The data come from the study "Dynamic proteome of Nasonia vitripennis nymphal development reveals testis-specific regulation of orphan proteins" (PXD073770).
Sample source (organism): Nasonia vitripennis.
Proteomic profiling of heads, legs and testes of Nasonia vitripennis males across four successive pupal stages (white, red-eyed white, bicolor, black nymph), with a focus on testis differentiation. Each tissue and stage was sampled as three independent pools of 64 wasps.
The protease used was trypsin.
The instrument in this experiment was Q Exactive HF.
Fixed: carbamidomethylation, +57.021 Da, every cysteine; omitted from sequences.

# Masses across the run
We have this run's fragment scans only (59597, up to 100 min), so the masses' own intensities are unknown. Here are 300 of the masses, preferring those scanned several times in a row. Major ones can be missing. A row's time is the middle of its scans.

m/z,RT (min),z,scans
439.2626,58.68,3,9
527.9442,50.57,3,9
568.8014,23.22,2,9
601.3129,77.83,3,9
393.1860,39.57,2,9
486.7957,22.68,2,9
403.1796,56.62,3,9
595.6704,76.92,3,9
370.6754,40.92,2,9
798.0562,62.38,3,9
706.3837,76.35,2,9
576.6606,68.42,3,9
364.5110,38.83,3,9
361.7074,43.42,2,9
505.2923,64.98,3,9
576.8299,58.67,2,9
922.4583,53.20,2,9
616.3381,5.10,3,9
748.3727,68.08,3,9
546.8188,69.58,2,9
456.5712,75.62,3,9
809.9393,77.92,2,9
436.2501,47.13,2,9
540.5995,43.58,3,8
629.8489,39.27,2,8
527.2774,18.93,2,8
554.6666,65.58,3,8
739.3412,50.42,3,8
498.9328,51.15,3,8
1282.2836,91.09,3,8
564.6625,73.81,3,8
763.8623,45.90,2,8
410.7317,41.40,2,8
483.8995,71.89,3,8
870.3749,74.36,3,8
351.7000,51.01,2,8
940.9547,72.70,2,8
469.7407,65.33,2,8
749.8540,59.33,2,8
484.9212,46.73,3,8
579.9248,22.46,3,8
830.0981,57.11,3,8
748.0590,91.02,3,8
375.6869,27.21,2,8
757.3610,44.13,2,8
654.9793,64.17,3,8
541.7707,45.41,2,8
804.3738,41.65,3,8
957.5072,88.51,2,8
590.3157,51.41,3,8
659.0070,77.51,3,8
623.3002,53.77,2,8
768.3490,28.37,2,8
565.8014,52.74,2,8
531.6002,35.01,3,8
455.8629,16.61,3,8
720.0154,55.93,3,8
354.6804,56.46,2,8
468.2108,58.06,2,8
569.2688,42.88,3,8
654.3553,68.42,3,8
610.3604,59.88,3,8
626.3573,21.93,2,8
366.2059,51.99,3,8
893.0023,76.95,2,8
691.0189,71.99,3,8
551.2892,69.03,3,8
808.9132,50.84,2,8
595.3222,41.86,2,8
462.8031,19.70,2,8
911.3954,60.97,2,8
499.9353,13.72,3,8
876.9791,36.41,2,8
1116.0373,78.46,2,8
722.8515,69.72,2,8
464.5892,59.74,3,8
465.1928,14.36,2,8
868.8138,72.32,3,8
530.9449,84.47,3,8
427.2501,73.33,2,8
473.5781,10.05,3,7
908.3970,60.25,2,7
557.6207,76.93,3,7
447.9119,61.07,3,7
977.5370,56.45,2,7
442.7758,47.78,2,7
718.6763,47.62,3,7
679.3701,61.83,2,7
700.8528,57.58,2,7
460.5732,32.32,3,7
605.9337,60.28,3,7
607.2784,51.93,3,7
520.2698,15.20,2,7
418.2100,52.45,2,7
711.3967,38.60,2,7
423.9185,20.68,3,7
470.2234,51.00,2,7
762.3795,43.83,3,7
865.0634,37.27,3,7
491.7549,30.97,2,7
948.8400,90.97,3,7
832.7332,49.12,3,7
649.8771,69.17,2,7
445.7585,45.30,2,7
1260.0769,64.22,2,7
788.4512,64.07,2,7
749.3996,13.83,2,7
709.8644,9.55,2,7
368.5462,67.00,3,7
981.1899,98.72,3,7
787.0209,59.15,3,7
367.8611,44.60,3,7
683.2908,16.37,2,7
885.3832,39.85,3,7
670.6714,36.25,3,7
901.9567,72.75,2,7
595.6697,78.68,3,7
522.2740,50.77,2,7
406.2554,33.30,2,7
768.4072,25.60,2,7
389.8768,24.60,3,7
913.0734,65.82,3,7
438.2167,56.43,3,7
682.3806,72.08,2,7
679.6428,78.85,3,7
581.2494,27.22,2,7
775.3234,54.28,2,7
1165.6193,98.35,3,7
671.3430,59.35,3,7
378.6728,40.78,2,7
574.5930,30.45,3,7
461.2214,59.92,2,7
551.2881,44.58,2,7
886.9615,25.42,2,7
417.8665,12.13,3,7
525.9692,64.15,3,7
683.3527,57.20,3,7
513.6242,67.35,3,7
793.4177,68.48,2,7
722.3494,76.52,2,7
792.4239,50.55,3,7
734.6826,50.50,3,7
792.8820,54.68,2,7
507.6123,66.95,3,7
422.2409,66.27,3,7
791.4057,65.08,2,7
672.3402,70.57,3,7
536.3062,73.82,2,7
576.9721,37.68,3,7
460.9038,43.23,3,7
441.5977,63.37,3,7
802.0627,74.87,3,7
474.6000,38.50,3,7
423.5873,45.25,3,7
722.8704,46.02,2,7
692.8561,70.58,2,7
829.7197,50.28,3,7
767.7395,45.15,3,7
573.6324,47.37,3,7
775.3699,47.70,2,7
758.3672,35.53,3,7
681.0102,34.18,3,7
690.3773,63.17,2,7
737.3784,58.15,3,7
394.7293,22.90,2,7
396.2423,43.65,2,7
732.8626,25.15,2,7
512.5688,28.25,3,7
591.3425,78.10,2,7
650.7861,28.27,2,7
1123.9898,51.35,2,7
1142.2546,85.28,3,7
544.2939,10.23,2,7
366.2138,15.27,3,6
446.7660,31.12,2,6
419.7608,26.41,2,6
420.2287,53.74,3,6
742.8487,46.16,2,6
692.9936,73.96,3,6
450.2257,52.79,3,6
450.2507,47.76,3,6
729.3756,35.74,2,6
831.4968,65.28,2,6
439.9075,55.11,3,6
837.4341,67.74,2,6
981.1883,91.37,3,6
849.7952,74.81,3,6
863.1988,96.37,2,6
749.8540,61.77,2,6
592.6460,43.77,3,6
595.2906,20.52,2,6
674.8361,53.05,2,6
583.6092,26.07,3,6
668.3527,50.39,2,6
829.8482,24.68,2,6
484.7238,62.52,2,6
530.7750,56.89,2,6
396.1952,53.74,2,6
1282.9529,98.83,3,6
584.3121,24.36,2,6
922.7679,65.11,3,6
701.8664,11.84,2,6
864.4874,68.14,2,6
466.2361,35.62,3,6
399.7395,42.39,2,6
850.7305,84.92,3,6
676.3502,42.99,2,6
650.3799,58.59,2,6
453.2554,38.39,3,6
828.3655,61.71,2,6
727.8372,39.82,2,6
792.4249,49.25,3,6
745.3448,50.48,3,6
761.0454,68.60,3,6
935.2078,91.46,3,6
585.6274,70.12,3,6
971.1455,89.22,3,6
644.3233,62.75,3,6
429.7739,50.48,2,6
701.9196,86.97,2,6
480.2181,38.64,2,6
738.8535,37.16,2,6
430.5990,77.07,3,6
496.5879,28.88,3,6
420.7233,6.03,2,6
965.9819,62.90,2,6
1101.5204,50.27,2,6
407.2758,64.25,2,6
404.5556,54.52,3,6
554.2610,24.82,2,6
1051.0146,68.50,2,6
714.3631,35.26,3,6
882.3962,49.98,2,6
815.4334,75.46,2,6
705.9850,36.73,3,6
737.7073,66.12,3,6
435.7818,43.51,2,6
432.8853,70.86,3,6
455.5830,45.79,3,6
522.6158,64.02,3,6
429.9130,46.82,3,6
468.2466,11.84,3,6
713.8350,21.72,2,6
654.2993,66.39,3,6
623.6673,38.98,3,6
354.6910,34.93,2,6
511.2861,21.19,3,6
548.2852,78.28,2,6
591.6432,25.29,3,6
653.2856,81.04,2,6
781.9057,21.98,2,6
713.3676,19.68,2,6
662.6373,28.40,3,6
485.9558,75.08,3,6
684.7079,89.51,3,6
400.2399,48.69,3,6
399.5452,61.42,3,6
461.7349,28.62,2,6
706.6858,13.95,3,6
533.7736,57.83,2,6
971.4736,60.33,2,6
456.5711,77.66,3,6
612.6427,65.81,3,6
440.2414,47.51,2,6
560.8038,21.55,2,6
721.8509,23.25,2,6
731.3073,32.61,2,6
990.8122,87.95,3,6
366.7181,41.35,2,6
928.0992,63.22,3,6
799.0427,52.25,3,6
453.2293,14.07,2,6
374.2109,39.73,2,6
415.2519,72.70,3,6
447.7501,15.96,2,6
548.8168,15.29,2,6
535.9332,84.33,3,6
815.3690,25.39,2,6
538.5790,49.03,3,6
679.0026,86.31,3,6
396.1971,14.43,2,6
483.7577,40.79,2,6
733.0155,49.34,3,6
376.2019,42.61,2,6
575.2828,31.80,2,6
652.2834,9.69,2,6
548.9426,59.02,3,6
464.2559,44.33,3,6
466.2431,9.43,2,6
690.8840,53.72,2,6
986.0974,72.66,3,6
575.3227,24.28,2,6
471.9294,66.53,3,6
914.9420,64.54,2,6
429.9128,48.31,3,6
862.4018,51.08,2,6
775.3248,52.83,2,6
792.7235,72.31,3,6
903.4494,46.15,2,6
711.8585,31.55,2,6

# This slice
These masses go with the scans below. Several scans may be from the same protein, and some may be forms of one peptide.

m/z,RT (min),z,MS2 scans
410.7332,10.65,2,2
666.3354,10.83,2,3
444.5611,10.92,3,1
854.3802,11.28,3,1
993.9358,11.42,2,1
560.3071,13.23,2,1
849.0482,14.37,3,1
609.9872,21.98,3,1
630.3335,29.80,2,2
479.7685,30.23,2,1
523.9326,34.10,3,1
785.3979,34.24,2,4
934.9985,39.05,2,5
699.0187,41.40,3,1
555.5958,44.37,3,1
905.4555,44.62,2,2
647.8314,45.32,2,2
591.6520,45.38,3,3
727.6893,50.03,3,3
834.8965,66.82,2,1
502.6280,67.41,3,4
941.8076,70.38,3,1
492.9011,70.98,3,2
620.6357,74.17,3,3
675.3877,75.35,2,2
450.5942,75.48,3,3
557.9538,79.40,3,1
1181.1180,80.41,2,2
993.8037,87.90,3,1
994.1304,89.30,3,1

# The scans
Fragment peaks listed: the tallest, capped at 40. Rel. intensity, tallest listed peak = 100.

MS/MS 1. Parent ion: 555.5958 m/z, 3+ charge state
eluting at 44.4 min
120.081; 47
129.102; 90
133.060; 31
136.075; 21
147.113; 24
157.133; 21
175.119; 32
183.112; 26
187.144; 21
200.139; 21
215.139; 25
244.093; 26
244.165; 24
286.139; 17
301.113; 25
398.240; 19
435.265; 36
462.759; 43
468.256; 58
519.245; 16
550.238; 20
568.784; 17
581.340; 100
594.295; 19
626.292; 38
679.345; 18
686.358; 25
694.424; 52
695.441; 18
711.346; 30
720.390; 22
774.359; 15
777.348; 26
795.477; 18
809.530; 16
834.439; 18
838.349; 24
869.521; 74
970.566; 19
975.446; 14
Annotation: 175.119 y_1, 838.349 y_7, 519.245 y_9++, 568.784 y_10++, 626.292 y_11++, 711.346 y_13++, 244.093 b_2, 301.113 b_3, 774.359 y_7-CH4SO, 594.295 y_11-CH4SO++, 679.345 y_13-CH4SO++
Matches: {"DQGIDVAKDAM(+15.99)AMQR": 0.70, "DQGIDVAKDAMAM(+15.99)QR": 0.30}
Further peaks fit a co-eluting peptide: RVPDIITPNGLNVKK [z=3] - 147.113 y_1, 468.256 b_4, 581.340 b_5, 694.424 b_6, 869.521 y_8, 970.566 y_9

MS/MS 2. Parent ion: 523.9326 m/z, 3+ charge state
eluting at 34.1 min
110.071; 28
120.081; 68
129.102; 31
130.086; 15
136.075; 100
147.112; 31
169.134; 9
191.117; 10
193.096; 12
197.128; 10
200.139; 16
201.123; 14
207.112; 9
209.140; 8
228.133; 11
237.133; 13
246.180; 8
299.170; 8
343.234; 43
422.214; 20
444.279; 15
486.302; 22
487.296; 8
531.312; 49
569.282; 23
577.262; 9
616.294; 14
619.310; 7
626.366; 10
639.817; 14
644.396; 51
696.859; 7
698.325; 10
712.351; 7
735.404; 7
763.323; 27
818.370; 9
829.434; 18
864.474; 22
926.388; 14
Annotation: 147.112 y_1, 246.180 y_2, 343.234 y_3, 444.279 y_4, 531.312 y_5, 644.396 y_6, 864.474 y_8, 577.262 b_5, 763.323 b_7, 926.388 b_8, 129.102 y_1-H2O, 130.086 y_1-NH3, 169.134 PV-CO internal, 197.128 PV internal, 201.123 LS internal, 136.075 Y immonium
Matches: {"M(+15.99)KETAEGYLSTPVK": 0.99}

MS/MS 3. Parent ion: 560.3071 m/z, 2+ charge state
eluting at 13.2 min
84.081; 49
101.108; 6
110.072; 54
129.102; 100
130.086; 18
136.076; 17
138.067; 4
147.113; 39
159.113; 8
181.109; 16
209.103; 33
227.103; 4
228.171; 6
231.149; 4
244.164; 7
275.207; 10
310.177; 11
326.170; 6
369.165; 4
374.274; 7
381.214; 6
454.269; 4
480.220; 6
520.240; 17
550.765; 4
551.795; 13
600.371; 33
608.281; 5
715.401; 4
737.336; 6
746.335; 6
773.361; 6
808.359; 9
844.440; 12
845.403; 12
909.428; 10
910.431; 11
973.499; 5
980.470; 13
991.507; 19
Annotation: 147.113 y_1, 275.207 y_2, 374.274 y_3, 600.371 y_5, 715.401 y_6, 844.440 y_7, 991.507 y_8, 520.240 b_4, 746.335 b_6, 845.403 b_7, 973.499 b_8, 129.102 y_1-H2O, 130.086 y_1-NH3, 101.108 a_1, 551.795 parent-NH3++, 326.170 PEV internal, 454.269 PEVK internal, 84.081 K-NH3 immonium
Matches: {"KFEDPEVKK": 0.99}
Further peaks fit a co-eluting peptide: HAGDVQEAYK [z=2] - 209.103 b_2, 310.177 y_2, 381.214 y_3, 480.220 b_5, 608.281 b_6, 808.359 b_8, 909.428 y_8, 980.470 y_9

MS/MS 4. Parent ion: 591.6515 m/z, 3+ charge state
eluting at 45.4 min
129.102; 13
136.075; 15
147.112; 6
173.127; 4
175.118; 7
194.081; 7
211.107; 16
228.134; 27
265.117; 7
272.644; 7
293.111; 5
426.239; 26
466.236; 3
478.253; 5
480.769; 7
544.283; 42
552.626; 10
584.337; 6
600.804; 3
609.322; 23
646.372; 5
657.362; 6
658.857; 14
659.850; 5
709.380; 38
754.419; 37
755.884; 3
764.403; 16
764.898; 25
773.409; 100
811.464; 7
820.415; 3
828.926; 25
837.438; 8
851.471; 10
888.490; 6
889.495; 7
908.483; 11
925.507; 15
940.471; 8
Annotation: 175.118 y_1, 480.769 y_8++, 609.322 y_10++, 658.857 y_11++, 709.380 y_12++, 773.409 y_13++, 837.438 y_14++, 228.134 b_2, 600.804 y_10-NH3++, 764.403 y_13-H2O++, 764.898 y_13-NH3++, 828.926 y_14-NH3++, 211.107 b_2-NH3, 908.483 b_8-H2O
Matches: {"VQQTVQEIFGRQPSR": 0.99}

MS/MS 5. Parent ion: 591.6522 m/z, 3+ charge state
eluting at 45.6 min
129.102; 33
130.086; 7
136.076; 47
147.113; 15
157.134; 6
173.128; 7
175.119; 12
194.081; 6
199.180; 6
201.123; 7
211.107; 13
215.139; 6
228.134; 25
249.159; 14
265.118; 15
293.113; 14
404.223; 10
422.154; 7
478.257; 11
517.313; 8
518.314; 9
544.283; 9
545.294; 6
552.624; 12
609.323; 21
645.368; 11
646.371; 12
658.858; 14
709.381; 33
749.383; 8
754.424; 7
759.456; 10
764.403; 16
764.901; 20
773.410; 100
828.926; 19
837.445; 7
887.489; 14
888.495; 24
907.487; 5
Same precursor as scan 4 and at about the same time. Shared peaks include that scan's b_2, y_1, y_10++, y_11++, y_12++, y_13++ and y_14++.
Annotation: 175.119 y_1, 545.294 y_9++, 609.323 y_10++, 658.858 y_11++, 709.381 y_12++, 773.410 y_13++, 837.445 y_14++, 228.134 b_2, 764.403 y_13-H2O++, 764.901 y_13-NH3++, 828.926 y_14-NH3++, 211.107 b_2-NH3, 173.128 TV-CO internal, 201.123 TV internal
Matches: {"VQQTVQEIFGRQPSR": 0.99}
Further peaks fit a co-eluting peptide: YEELQITAGR [z=2] - 293.113 b_2, 404.223 y_4, 422.154 b_3, 645.368 y_6, 887.489 y_8

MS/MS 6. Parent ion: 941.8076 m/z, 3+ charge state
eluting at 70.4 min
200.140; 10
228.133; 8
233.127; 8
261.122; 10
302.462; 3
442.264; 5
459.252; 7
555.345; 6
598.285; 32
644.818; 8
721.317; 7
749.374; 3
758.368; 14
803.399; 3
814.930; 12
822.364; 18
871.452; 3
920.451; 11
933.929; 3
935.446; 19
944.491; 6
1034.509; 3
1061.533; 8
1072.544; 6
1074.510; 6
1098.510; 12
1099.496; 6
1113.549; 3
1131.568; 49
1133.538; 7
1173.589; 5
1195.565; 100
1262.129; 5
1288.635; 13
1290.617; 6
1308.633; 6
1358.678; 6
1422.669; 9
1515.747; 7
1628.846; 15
Annotation: 459.252 y_5, 721.317 y_7, 822.364 y_8, 935.446 y_9, 1098.510 y_10, 1195.565 y_11, 598.285 y_11++, 1308.633 y_12, 1422.669 y_13, 200.140 b_2, 442.264 b_4, 555.345 b_5, 944.491 b_9, 1072.544 b_10, 1173.589 b_11, 1288.635 b_12, 644.818 b_12++, 1515.747 b_14, 1628.846 b_15, 814.930 b_15++, 1262.129 b_23++, 1290.617 b_24++, 758.368 y_8-CH4SO, 871.452 y_9-CH4SO, 1034.509 y_10-CH4SO, 1131.568 y_11-CH4SO, 749.374 b_14-H2O++, 228.133 IN internal, 233.127 PY-CO internal, 261.122 PY internal
Matches: {"AKIELSSSQQTDINLPYLTM(+15.99)DASGPK": 0.99}

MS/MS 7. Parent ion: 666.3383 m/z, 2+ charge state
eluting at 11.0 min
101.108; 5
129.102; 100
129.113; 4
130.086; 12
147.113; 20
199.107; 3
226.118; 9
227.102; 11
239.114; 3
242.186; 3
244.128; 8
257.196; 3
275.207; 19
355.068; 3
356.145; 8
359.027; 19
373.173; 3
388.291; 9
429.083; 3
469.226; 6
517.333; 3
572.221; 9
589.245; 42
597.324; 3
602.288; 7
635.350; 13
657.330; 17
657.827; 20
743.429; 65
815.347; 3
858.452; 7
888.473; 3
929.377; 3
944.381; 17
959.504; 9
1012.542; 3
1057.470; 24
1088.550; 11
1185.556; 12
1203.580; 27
Annotation: 147.113 y_1, 275.207 y_2, 388.291 y_3, 517.333 y_4, 743.429 y_6, 858.452 y_7, 959.504 y_8, 1088.550 y_9, 1203.580 y_10, 602.288 y_10++, 244.128 b_2, 373.173 b_3, 589.245 b_5, 815.347 b_7, 944.381 b_8, 1057.470 b_9, 1185.556 b_10, 129.102 y_1-H2O, 130.086 y_1-NH3, 257.196 y_2-H2O, 226.118 b_2-H2O, 227.102 b_2-NH3, 356.145 b_3-NH3, 572.221 b_5-NH3, 101.108 a_1, 657.330 parent-H2O++, 657.827 parent-NH3++, 242.186 IK internal, 469.226 PEEI internal, 597.324 PEEIK internal
Matches: {"KDETDPEEIKK": 0.99}

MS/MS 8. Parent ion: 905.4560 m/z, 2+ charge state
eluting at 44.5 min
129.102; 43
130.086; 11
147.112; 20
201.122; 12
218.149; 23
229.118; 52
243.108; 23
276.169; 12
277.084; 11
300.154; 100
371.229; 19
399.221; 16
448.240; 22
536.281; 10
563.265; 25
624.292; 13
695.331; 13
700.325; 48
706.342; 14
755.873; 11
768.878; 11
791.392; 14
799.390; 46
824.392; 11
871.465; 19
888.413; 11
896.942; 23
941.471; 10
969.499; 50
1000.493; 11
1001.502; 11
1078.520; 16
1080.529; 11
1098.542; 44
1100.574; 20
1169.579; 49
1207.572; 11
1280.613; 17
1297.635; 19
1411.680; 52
Annotation: 147.112 y_1, 218.149 y_2, 448.240 y_4, 563.265 y_5, 700.325 y_6, 799.390 y_7, 969.499 y_9, 1098.542 y_10, 1169.579 y_11, 1297.635 y_12, 1411.680 y_13, 706.342 y_13++, 755.873 y_14++, 791.392 y_15++, 229.118 b_2, 300.154 b_3, 399.221 b_4, 129.102 y_1-H2O, 130.086 y_1-NH3, 1080.529 y_10-H2O, 1280.613 y_12-NH3, 624.292 b_6-NH3, 695.331 b_7-NH3, 201.122 a_2, 371.229 a_4, 896.942 parent-NH3++, 243.108 NQ internal
Matches: {"VEAVNQAEGIVHDTEAK": 0.99}

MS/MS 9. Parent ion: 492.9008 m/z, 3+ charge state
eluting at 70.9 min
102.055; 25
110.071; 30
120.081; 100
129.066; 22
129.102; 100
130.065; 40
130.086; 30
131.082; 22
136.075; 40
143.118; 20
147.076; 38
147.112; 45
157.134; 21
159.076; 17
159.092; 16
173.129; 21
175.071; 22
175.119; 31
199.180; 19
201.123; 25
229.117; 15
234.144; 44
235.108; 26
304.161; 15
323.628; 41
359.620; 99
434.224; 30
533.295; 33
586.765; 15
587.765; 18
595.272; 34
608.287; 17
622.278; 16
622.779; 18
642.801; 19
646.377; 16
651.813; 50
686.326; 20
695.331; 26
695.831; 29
Annotation: no assignments
Matches: none found

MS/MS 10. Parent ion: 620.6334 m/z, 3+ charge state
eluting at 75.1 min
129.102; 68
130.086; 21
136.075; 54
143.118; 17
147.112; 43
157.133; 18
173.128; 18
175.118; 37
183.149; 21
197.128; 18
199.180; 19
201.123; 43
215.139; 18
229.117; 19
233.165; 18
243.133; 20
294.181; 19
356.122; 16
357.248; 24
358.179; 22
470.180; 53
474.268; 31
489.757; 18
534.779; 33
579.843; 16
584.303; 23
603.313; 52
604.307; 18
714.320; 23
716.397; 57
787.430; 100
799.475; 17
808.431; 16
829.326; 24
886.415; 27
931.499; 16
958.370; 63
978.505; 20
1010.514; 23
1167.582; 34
Annotation: no assignments
Matches: no reliable match

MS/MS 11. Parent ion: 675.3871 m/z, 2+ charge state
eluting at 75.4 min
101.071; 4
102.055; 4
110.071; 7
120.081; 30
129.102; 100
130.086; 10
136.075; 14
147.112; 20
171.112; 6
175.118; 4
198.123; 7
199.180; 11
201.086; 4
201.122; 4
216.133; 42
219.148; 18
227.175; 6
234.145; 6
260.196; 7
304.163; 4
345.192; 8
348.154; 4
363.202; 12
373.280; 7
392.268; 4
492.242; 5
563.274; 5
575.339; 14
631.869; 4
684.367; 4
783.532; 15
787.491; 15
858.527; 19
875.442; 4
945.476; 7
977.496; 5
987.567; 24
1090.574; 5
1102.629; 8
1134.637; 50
Annotation: 147.112 y_1, 260.196 y_2, 373.280 y_3, 575.339 y_5, 787.491 y_7, 858.527 y_8, 987.567 y_9, 1134.637 y_10, 631.869 y_11++, 216.133 b_2, 363.202 b_3, 492.242 b_4, 977.496 b_9, 1090.574 b_10, 129.102 y_1-H2O, 130.086 y_1-NH3, 198.123 b_2-H2O, 345.192 b_3-H2O, 199.180 LI-CO internal, 201.086 EA internal, 227.175 LI internal, 348.154 FEA internal, 102.055 E immonium, 120.081 F immonium
Matches: {"SKFEALVSDLIK": 0.99}

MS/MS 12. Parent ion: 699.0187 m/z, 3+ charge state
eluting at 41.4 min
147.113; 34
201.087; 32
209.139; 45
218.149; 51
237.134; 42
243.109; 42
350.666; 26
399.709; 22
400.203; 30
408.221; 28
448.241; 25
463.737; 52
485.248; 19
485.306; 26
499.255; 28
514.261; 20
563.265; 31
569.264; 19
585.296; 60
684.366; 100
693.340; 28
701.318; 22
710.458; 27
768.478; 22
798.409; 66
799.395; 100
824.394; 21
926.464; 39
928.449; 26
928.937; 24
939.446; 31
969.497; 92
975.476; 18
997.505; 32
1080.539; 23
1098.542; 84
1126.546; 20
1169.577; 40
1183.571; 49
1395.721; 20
Relative to scan 8, this peptide measures about 285.14 Da heavier. Recurring here: that scan's y_1, y_2, y_4, y_5, y_7, y_9, y_10 and y_11. Moved by the same mass: scan 8's b_2 to 514.261 (b_4 here), b_3 to 585.296 (b_5 here), b_4 to 684.366 (b_6 here).
Annotation: 147.113 y_1, 218.149 y_2, 448.241 y_4, 563.265 y_5, 350.666 y_6++, 799.395 y_7, 400.203 y_7++, 969.497 y_9, 485.248 y_9++, 1098.542 y_10, 1169.577 y_11, 514.261 b_4, 585.296 b_5, 684.366 b_6, 798.409 b_7, 399.709 b_7++, 926.464 b_8, 463.737 b_8++, 997.505 b_9, 499.255 b_9++, 1126.546 b_10, 1183.571 b_11, 1395.721 b_13, 939.446 b_17++, 1080.539 y_10-H2O, 693.340 parent-NH3+++, 201.087 EA internal, 209.139 VH-CO internal, 237.134 VH internal, 243.109 NQ internal
Matches: {"ERVEAVNQAEGIVHDTEAK": 0.98}

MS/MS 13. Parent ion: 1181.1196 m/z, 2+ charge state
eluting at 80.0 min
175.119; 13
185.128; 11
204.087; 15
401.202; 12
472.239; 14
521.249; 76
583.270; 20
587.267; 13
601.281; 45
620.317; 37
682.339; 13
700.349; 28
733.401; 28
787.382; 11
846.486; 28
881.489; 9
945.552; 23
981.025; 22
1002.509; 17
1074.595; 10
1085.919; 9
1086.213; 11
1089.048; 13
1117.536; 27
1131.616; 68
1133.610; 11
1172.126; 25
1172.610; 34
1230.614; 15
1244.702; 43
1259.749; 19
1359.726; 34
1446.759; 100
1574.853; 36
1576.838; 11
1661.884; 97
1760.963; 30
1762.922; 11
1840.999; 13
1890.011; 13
Annotation: 175.119 y_1, 521.249 y_5, 620.317 y_6, 733.401 y_7, 846.486 y_8, 945.552 y_9, 1074.595 y_10, 1131.616 y_11, 1244.702 y_12, 1359.726 y_13, 1446.759 y_14, 1574.853 y_15, 1661.884 y_16, 1760.963 y_17, 1890.011 y_18, 981.025 y_19++, 1089.048 y_21++, 185.128 b_2, 401.202 b_4, 472.239 b_5, 601.281 b_6, 700.349 b_7, 787.382 b_8, 1002.509 b_10, 1117.536 b_11, 1230.614 b_12, 1840.999 b_18, 583.270 b_6-H2O, 682.339 b_7-H2O, 1172.610 parent-NH3++
Matches: {"ALTDAEVSKSDIGEVLLVGGMTR": 0.99}

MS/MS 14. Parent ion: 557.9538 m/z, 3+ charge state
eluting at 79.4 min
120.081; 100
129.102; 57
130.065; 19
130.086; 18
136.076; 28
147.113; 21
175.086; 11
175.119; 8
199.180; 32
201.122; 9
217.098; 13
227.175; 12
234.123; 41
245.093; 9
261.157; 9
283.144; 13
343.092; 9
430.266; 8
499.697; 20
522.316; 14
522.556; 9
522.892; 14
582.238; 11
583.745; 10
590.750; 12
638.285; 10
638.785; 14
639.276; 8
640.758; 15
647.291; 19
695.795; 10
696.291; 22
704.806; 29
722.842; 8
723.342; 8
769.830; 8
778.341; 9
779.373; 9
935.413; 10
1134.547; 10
Annotation: no assignments
Matches: unidentified

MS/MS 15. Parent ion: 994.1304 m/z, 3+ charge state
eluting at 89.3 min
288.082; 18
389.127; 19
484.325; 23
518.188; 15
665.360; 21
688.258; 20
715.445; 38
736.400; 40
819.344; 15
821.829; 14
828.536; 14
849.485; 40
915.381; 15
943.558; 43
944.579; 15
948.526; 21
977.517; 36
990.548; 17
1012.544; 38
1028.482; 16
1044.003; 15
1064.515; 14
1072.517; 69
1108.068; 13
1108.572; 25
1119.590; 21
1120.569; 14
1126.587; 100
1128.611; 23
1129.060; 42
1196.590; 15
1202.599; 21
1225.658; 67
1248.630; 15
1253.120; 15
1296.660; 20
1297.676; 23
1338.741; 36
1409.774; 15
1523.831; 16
Annotation: 665.360 y_5, 736.400 y_6, 849.485 y_7, 1012.544 y_8, 1126.587 y_9, 1225.658 y_10, 1338.741 y_11, 1409.774 y_12, 1523.831 y_13, 1044.003 y_18++, 1072.517 y_19++, 1129.060 y_20++, 1202.599 y_21++, 1253.120 y_22++, 1108.572 y_9-H2O, 819.344 b_8-H2O, 288.082 N(+0.98)GD internal, 389.127 TN(+0.98)GD internal
Matches: {"STN(+0.98)GDTFLGGEDFDNALVNYLANEFKK": 0.90}

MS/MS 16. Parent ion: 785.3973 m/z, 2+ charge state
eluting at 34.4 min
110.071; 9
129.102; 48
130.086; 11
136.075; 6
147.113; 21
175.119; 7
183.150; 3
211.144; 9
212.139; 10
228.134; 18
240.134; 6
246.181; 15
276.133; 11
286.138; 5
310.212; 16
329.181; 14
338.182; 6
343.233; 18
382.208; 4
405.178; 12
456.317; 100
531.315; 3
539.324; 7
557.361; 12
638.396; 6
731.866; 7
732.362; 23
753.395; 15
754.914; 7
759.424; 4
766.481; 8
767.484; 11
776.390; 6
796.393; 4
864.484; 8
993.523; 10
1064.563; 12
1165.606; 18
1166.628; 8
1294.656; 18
Same neutral mass as scan 2, in a different charge state and at about the same time. Recurring here: scan 2's y_1, y_2, y_3, y_5 and y_8.
Annotation: 147.113 y_1, 246.181 y_2, 343.233 y_3, 531.315 y_5, 864.484 y_8, 993.523 y_9, 1064.563 y_10, 1165.606 y_11, 1294.656 y_12, 276.133 b_2, 405.178 b_3, 129.102 y_1-H2O, 130.086 y_1-NH3, 212.139 b_2-CH4SO, 753.395 parent-CH4SO++, 776.390 parent-H2O++, 286.138 STP internal, 136.075 Y immonium
Matches: {"M(+15.99)KETAEGYLSTPVK": 0.99}

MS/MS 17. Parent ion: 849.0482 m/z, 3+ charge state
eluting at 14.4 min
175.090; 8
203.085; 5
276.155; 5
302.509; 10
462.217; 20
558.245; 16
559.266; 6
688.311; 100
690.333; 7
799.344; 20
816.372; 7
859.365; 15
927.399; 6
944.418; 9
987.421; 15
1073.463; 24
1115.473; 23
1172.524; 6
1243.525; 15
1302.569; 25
Annotation: 276.155 y_2, 462.217 y_4, 816.372 y_7, 944.418 y_8, 1073.463 y_9, 1302.569 y_11, 203.085 b_2, 559.266 b_5, 688.311 b_6, 859.365 b_8, 987.421 b_9, 1115.473 b_10, 558.245 b_10++, 1243.525 b_11, 799.344 y_7-NH3, 927.399 y_8-NH3, 175.090 a_2
Matches: {"MAAEREGNQQQTQEQQPEGEEK": 0.99}

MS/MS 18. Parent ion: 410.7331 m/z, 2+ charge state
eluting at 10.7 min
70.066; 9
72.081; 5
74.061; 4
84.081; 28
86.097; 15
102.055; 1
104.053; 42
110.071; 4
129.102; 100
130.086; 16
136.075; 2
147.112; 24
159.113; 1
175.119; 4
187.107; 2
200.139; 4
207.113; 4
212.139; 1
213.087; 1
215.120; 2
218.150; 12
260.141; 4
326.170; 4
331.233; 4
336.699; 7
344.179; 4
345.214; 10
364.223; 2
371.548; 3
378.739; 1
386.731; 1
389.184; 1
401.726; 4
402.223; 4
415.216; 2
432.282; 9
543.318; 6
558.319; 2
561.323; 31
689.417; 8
Annotation: 147.112 y_1, 218.150 y_2, 331.233 y_3, 432.282 y_4, 561.323 y_5, 689.417 y_6, 345.214 y_6++, 260.141 b_2, 389.184 b_3, 129.102 y_1-H2O, 130.086 y_1-NH3, 200.139 y_2-H2O, 543.318 y_5-H2O, 336.699 y_6-NH3++, 401.726 parent-H2O++, 402.223 parent-NH3++, 326.170 ETL-H2O internal, 344.179 ETL internal, 415.216 ETLA internal, 74.061 T immonium, 84.081 K-NH3 immonium, 86.097 L/I immonium, 102.055 E immonium, 104.053 M immonium
Matches: {"MKETLAK": 0.99}

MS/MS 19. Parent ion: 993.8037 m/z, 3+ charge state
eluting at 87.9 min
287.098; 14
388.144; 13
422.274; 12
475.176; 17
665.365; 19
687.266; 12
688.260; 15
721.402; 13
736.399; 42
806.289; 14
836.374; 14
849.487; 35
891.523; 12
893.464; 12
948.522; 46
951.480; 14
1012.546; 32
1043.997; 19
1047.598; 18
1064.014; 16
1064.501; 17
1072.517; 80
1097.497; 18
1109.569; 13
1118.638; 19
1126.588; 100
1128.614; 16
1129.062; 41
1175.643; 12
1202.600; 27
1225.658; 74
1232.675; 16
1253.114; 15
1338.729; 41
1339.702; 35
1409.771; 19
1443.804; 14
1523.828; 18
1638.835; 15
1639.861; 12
Compared with scan 15, the neutral mass is about 0.98 Da lighter. Recurring here: scan 15's y_11, y_12, y_13, y_18++, y_19++, y_20++, y_21++ and y_22++.
Annotation: 422.274 y_3, 665.365 y_5, 736.399 y_6, 849.487 y_7, 1012.546 y_8, 1126.588 y_9, 1225.658 y_10, 1338.729 y_11, 1409.771 y_12, 1523.828 y_13, 1638.835 y_14, 893.464 y_15++, 1043.997 y_18++, 1072.517 y_19++, 1129.062 y_20++, 1202.600 y_21++, 1253.114 y_22++, 475.176 b_5, 836.374 b_8, 1109.569 y_9-NH3, 1064.014 y_19-NH3++, 287.098 NGD internal, 388.144 TNGD internal
Matches: {"STNGDTFLGGEDFDNALVNYLANEFKK": 0.99}
Further peaks fit a co-eluting peptide: LMEPVYLCEIQCPEVAVGGIYGVLNR [z=3] - 721.402 y_6, 948.522 y_9, 1047.598 y_10, 1118.638 y_11

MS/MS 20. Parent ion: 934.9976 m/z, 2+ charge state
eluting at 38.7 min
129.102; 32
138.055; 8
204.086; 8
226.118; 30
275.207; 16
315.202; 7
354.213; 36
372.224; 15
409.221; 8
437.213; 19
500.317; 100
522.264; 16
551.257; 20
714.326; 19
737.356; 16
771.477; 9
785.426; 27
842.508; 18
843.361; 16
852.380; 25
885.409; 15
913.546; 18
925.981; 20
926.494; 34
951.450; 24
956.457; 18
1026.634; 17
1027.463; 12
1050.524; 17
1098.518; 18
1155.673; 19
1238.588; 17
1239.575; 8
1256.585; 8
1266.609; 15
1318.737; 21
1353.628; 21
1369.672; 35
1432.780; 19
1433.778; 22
Annotation: no assignments
Matches: no confident match
Some peaks fit a peptide that may have been co-isolated: IQQM(+15.99)SSEVVDTNPYSR [z=2] - 522.264 y_4, 737.356 y_6, 852.380 y_7, 951.450 y_8, 1050.524 y_9, 1353.628 y_12

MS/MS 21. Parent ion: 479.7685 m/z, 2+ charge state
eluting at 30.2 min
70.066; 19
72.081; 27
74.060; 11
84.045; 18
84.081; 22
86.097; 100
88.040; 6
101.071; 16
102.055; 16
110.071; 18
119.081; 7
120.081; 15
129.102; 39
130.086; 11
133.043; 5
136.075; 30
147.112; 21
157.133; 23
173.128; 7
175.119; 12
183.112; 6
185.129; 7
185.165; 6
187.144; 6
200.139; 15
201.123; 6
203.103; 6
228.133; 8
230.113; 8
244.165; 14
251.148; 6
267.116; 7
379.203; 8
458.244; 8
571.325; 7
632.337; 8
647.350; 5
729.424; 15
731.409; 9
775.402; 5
Annotation: 175.119 y_1, 729.424 y_6, 230.113 b_2, 74.060 a_1, 84.045 E-H2O immonium, 86.097 L/I immonium, 101.071 Q immonium, 102.055 E immonium
Matches: {"TQAQIELR": 0.50}

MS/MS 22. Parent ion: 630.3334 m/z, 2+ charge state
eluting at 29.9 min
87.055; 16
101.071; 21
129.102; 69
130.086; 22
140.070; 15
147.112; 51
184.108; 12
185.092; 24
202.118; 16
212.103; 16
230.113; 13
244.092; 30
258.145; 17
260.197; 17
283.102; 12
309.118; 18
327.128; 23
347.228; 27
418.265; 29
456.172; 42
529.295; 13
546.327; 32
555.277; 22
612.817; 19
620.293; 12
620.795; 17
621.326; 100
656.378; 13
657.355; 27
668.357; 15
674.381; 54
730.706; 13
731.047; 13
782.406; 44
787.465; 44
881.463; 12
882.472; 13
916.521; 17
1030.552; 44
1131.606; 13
Annotation: 147.112 y_1, 260.197 y_2, 347.228 y_3, 418.265 y_4, 546.327 y_5, 674.381 y_6, 787.465 y_7, 1030.552 y_9, 1131.606 y_10, 230.113 b_2, 129.102 y_1-H2O, 130.086 y_1-NH3, 529.295 y_5-NH3, 656.378 y_6-H2O, 657.355 y_6-NH3, 212.103 b_2-H2O, 327.128 b_3-NH3, 456.172 b_4-NH3, 101.071 a_1, 202.118 a_2, 621.326 parent-H2O++, 244.092 NE internal, 87.055 N immonium
Matches: {"QTNELQQASLK": 0.99}

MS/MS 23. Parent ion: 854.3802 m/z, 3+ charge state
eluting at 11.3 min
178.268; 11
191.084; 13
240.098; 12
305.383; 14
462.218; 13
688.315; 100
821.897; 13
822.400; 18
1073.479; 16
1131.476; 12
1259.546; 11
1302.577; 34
Against scan 17, the neutral mass is about 16.00 Da heavier. The peaks in common include scan 17's y_4, y_9 and y_11. Moved by the same mass: scan 17's b_10 to 1131.476, b_11 to 1259.546.
Annotation: 462.218 y_4, 688.315 y_6, 1073.479 y_9, 1302.577 y_11, 1131.476 b_10, 1259.546 b_11, 191.084 a_2
Matches: {"M(+15.99)AAEREGNQQQTQEQQPEGEEK": 0.60}

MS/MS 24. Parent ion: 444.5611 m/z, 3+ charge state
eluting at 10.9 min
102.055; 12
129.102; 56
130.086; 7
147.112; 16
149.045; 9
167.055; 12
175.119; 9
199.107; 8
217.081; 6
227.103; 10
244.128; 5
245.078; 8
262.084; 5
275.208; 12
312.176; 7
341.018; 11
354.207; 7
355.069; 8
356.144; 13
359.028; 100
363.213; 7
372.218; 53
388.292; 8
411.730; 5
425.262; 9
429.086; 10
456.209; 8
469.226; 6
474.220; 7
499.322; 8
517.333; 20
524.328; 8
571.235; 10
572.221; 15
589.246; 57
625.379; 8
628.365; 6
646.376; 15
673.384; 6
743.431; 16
Same neutral mass as scan 7, in a different charge state and at about the same time. The peaks in common include that scan's b_2, b_5, y_1, y_2, y_3, y_4 and y_6.
Annotation: 147.112 y_1, 275.208 y_2, 388.292 y_3, 517.333 y_4, 646.376 y_5, 743.431 y_6, 372.218 y_6++, 244.128 b_2, 474.220 b_4, 589.246 b_5, 129.102 y_1-H2O, 130.086 y_1-NH3, 499.322 y_4-H2O, 628.365 y_5-H2O, 363.213 y_6-H2O++, 227.103 b_2-NH3, 356.144 b_3-NH3, 456.209 b_4-H2O, 571.235 b_5-H2O, 572.221 b_5-NH3, 217.081 TD internal, 245.078 DE internal, 469.226 PEEI internal, 102.055 E immonium
Matches: {"KDETDPEEIKK": 0.99}

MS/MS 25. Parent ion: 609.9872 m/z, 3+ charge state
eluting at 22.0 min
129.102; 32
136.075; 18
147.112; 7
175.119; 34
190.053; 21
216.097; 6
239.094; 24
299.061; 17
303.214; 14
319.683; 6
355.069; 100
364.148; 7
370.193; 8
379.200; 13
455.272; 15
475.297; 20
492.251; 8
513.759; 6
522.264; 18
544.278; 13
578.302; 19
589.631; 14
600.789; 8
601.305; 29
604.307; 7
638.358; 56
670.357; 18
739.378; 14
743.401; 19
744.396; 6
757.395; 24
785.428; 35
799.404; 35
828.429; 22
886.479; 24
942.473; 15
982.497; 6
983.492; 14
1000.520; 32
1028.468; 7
Annotation: 175.119 y_1, 303.214 y_2, 475.297 y_4, 638.358 y_5, 319.683 y_5++, 785.428 y_6, 886.479 y_7, 1000.520 y_8, 455.272 b_4, 670.357 b_6, 757.395 b_7, 379.200 b_7++, 828.429 b_8, 942.473 b_9, 522.264 b_10++, 983.492 y_8-NH3, 492.251 y_8-NH3++, 739.378 b_7-H2O, 370.193 b_7-H2O++, 604.307 parent-NH3+++, 216.097 TN internal, 136.075 Y immonium
Matches: {"RQAVTNSANTFYATKR": 0.99}

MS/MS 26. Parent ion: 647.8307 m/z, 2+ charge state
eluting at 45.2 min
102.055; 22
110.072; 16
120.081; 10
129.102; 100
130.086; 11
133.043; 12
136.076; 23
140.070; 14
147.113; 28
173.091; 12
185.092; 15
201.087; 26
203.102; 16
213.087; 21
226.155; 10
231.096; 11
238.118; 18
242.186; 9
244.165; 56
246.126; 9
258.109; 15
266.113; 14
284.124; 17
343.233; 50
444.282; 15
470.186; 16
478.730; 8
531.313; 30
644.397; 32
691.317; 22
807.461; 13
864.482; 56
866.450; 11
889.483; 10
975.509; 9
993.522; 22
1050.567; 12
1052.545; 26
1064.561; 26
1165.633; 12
Relative to scan 2, this peptide measures about 275.13 Da lighter. Shared peaks include scan 2's y_1, y_3, y_4, y_5, y_6 and y_8.
Annotation: 147.113 y_1, 343.233 y_3, 444.282 y_4, 531.313 y_5, 644.397 y_6, 807.461 y_7, 864.482 y_8, 993.522 y_9, 1064.561 y_10, 231.096 b_2, 129.102 y_1-H2O, 130.086 y_1-NH3, 975.509 y_9-H2O, 213.087 b_2-H2O, 284.124 b_3-H2O, 470.186 b_5-H2O, 102.055 a_1, 203.102 a_2, 173.091 TA internal, 201.087 AE internal, 258.109 AEG internal, 136.076 Y immonium
Matches: {"ETAEGYLSTPVK": 0.99}
Further peaks fit a co-eluting peptide: KLYTLMSNVPK [z=2] - 242.186 b_2, 244.165 y_2, 889.483 y_8, 1050.567 b_9, 1052.545 y_9, 1165.633 y_10

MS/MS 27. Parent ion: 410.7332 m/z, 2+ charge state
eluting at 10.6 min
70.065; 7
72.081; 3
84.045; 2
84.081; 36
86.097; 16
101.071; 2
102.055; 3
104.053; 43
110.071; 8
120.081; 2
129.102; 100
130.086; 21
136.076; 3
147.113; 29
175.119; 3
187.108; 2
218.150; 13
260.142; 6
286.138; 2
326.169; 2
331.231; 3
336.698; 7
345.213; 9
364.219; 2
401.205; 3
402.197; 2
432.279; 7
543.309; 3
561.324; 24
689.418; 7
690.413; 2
The same precursor as scan 18 and at about the same time. Shared peaks include that scan's b_2, y_1, y_2, y_3, y_4, y_5, y_6 and y_6++.
Annotation: 147.113 y_1, 218.150 y_2, 331.231 y_3, 432.279 y_4, 561.324 y_5, 689.418 y_6, 345.213 y_6++, 260.142 b_2, 129.102 y_1-H2O, 130.086 y_1-NH3, 543.309 y_5-H2O, 336.698 y_6-NH3++, 84.045 E-H2O immonium, 84.081 K-NH3 immonium, 86.097 L/I immonium, 102.055 E immonium, 104.053 M immonium
Matches: {"MKETLAK": 0.99}

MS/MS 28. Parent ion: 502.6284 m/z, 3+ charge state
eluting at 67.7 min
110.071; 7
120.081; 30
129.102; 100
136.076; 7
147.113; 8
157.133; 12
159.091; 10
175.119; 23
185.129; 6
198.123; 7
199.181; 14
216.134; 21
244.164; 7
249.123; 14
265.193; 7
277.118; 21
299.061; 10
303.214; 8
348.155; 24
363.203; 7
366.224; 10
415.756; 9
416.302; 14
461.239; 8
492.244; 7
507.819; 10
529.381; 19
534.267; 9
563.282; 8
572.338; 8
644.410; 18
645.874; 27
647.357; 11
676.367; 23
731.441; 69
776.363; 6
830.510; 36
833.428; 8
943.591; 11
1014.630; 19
Against scan 11, this peptide measures about 156.10 Da heavier. The peaks in common include that scan's b_2, b_3 and b_4. Shifted by that mass: that scan's y_1 to 303.214 (y_2 here), y_2 to 416.302 (y_3 here), y_3 to 529.381 (y_4 here), y_5 to 731.441 (y_6 here), y_7 to 943.591 (y_8 here).
Annotation: 175.119 y_1, 303.214 y_2, 416.302 y_3, 529.381 y_4, 265.193 y_4++, 644.410 y_5, 731.441 y_6, 366.224 y_6++, 830.510 y_7, 415.756 y_7++, 943.591 y_8, 1014.630 y_9, 507.819 y_9++, 572.338 y_10++, 645.874 y_11++, 216.134 b_2, 363.203 b_3, 492.244 b_4, 563.282 b_5, 676.367 b_6, 198.123 b_2-H2O, 157.133 AL-CO internal, 185.129 AL internal, 249.123 FE-CO internal, 277.118 FE internal, 348.155 FEA internal, 461.239 FEAL internal, 120.081 F immonium
Matches: {"SKFEALVSDLIKR": 0.99}

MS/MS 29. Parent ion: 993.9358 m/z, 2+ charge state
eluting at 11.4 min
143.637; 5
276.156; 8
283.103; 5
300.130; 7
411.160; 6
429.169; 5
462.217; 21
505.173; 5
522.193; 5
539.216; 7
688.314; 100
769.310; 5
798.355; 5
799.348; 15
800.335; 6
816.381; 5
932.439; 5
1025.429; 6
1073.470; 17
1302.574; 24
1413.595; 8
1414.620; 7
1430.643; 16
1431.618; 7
Relative to scan 17, this peptide measures about 558.27 Da lighter. Shared peaks include scan 17's y_2, y_4, y_7, y_9 and y_11.
Annotation: 276.156 y_2, 462.217 y_4, 688.314 y_6, 816.381 y_7, 1073.470 y_9, 1302.574 y_11, 1430.643 y_12, 429.169 b_4, 798.355 y_7-H2O, 799.348 y_7-NH3, 1413.595 y_12-NH3, 283.103 b_3-H2O, 411.160 b_4-H2O, 539.216 b_5-H2O, 769.310 b_7-NH3, 1025.429 b_9-H2O, 300.130 GNQ internal
Matches: {"EGNQQQTQEQQPEGEEK": 0.99}

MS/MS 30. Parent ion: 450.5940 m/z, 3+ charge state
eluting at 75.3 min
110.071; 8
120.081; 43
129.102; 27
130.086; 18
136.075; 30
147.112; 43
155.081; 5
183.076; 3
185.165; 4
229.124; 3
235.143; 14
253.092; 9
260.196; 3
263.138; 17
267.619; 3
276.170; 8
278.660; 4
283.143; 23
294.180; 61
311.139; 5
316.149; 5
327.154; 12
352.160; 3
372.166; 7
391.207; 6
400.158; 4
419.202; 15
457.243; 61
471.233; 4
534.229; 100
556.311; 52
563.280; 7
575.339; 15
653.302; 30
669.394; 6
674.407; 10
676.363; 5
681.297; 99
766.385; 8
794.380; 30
Same neutral mass as scan 11, at another charge and at about the same time. Recurring here: scan 11's y_1, y_2 and y_5.
Annotation: 147.112 y_1, 260.196 y_2, 575.339 y_5, 674.407 y_6, 563.280 b_5, 676.363 b_6, 129.102 y_1-H2O, 130.086 y_1-NH3, 120.081 F immonium
Matches: {"SKFEALVSDLIK": 0.90}

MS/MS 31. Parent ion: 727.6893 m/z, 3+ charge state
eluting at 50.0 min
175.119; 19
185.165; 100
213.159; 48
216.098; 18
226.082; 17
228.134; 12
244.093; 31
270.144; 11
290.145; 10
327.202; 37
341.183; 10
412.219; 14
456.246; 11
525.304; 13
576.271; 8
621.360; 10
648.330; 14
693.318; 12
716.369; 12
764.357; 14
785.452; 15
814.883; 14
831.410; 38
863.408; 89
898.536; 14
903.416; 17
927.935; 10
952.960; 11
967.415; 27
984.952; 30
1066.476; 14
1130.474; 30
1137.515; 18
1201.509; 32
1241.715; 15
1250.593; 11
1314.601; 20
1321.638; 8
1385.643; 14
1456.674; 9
Annotation: 175.119 y_1, 290.145 y_2, 648.330 y_5, 967.415 y_8, 1130.474 y_9, 1201.509 y_10, 1314.601 y_11, 1385.643 y_12, 693.318 y_12++, 1456.674 y_13, 764.357 y_14++, 814.883 y_15++, 863.408 y_16++, 927.935 y_17++, 984.952 y_18++, 213.159 b_2, 327.202 b_3, 456.246 b_4, 831.410 b_16++, 903.416 y_8-CH4SO, 1066.476 y_9-CH4SO, 1137.515 y_10-CH4SO, 1250.593 y_11-CH4SO, 1321.638 y_12-CH4SO, 185.165 a_2, 216.098 NE-CO internal, 226.082 NE-H2O internal, 228.134 IN internal, 244.093 NE internal, 270.144 PTA internal, 341.183 PTAA internal, 412.219 PTAAA internal, 525.304 PTAAAL internal
Matches: {"VINEPTAAALAYGM(+15.99)DKTEDR": 0.99}

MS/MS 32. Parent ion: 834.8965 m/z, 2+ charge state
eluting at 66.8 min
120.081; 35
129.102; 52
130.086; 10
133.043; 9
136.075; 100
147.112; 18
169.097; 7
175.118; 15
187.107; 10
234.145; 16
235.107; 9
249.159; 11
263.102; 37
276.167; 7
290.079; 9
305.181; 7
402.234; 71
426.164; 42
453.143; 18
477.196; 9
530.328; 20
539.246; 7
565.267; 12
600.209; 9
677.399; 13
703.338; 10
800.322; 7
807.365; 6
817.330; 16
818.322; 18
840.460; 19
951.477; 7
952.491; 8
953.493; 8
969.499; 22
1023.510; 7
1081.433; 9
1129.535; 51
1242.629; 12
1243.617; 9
Annotation: no assignments
Matches: no peptide assigned
Some peaks fit a peptide that may have been co-isolated: FDYLCEYFKPASK [z=2] - 147.112 y_1, 234.145 y_2, 263.102 b_2, 305.181 y_3, 402.234 y_4, 426.164 b_3, 530.328 y_5, 539.246 b_4, 677.399 y_6, 840.460 y_7, 969.499 y_8, 1129.535 y_9

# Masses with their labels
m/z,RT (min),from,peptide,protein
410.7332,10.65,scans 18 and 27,MKETLAK,Heat shock 70 kDa protein cognate 5 (A0A7M7LL53)
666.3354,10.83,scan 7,KDETDPEEIKK,Heat shock 70 kDa protein cognate 5 (A0A7M7LL53)
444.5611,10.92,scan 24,KDETDPEEIKK,Heat shock 70 kDa protein cognate 5 (A0A7M7LL53)
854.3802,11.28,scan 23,M(+15.99)AAEREGNQQQTQEQQPEGEEK (uncertain),"Heat shock 70 kDa protein cognate 5 (A0A7M7LL53), if the peptide is right"
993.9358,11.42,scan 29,EGNQQQTQEQQPEGEEK,Heat shock 70 kDa protein cognate 5 (A0A7M7LL53)
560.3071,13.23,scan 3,KFEDPEVKK,Heat shock 70 kDa protein cognate 5 (A0A7M7LL53)
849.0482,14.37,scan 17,MAAEREGNQQQTQEQQPEGEEK,Heat shock 70 kDa protein cognate 5 (A0A7M7LL53)
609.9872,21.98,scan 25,RQAVTNSANTFYATKR,Heat shock 70 kDa protein cognate 5 (A0A7M7LL53)
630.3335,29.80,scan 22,QTNELQQASLK,Heat shock 70 kDa protein cognate 5 (A0A7M7LL53)
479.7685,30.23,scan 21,TQAQIELR (uncertain),"Brahma (A0A7M7H7W3), if the peptide is right"
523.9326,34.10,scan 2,M(+15.99)KETAEGYLSTPVK,Heat shock 70 kDa protein cognate 5 (A0A7M7LL53)
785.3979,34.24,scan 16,M(+15.99)KETAEGYLSTPVK,Heat shock 70 kDa protein cognate 5 (A0A7M7LL53)
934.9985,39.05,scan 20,not assigned,-
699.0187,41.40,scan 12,ERVEAVNQAEGIVHDTEAK,Heat shock 70 kDa protein cognate 5 (A0A7M7LL53)
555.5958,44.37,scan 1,DQGIDVAKDAM(+15.99)AMQR (site uncertain),Heat shock 70 kDa protein cognate 5 (A0A7M7LL53)
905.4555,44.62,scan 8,VEAVNQAEGIVHDTEAK,Heat shock 70 kDa protein cognate 5 (A0A7M7LL53)
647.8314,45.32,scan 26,ETAEGYLSTPVK,Heat shock 70 kDa protein cognate 5 (A0A7M7LL53)
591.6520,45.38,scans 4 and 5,VQQTVQEIFGRQPSR,Heat shock 70 kDa protein cognate 5 (A0A7M7LL53)
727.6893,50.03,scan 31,VINEPTAAALAYGM(+15.99)DKTEDR,Heat shock 70 kDa protein cognate 5 (A0A7M7LL53)
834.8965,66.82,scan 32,not assigned,-
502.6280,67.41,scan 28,SKFEALVSDLIKR,Heat shock 70 kDa protein cognate 5 (A0A7M7LL53)
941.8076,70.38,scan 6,AKIELSSSQQTDINLPYLTM(+15.99)DASGPK,Heat shock 70 kDa protein cognate 5 (A0A7M7LL53)
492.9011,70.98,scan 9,not assigned,-
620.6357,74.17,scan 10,not assigned,-
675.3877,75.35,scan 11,SKFEALVSDLIK,Heat shock 70 kDa protein cognate 5 (A0A7M7LL53)
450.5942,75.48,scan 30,SKFEALVSDLIK,Heat shock 70 kDa protein cognate 5 (A0A7M7LL53)
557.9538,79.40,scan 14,not assigned,-
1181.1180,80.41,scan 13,ALTDAEVSKSDIGEVLLVGGMTR,Heat shock 70 kDa protein cognate 5 (A0A7M7LL53)
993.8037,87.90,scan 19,STNGDTFLGGEDFDNALVNYLANEFKK,Heat shock 70 kDa protein cognate 5 (A0A7M7LL53)
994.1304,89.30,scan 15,STN(+0.98)GDTFLGGEDFDNALVNYLANEFKK,Heat shock 70 kDa protein cognate 5 (A0A7M7LL53)

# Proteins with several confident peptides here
- Scans 1, 2, 3, 4, 5, 6, 7, 8, 11, 12, 13, 15, 16, 17, 18, 19, 22, 24, 25, 26, 27, 28, 29, 30 and 31: 19 peptides of Heat shock 70 kDa protein cognate 5 (A0A7M7LL53). These scans cover residues 111-126, 131-139, 179-192, 224-243, 271-312, 320-345, 354-366, 374-396, 400-414, 582-600, 623-651 and 660-681 of its 687 residues. Scan 23 may belong here too.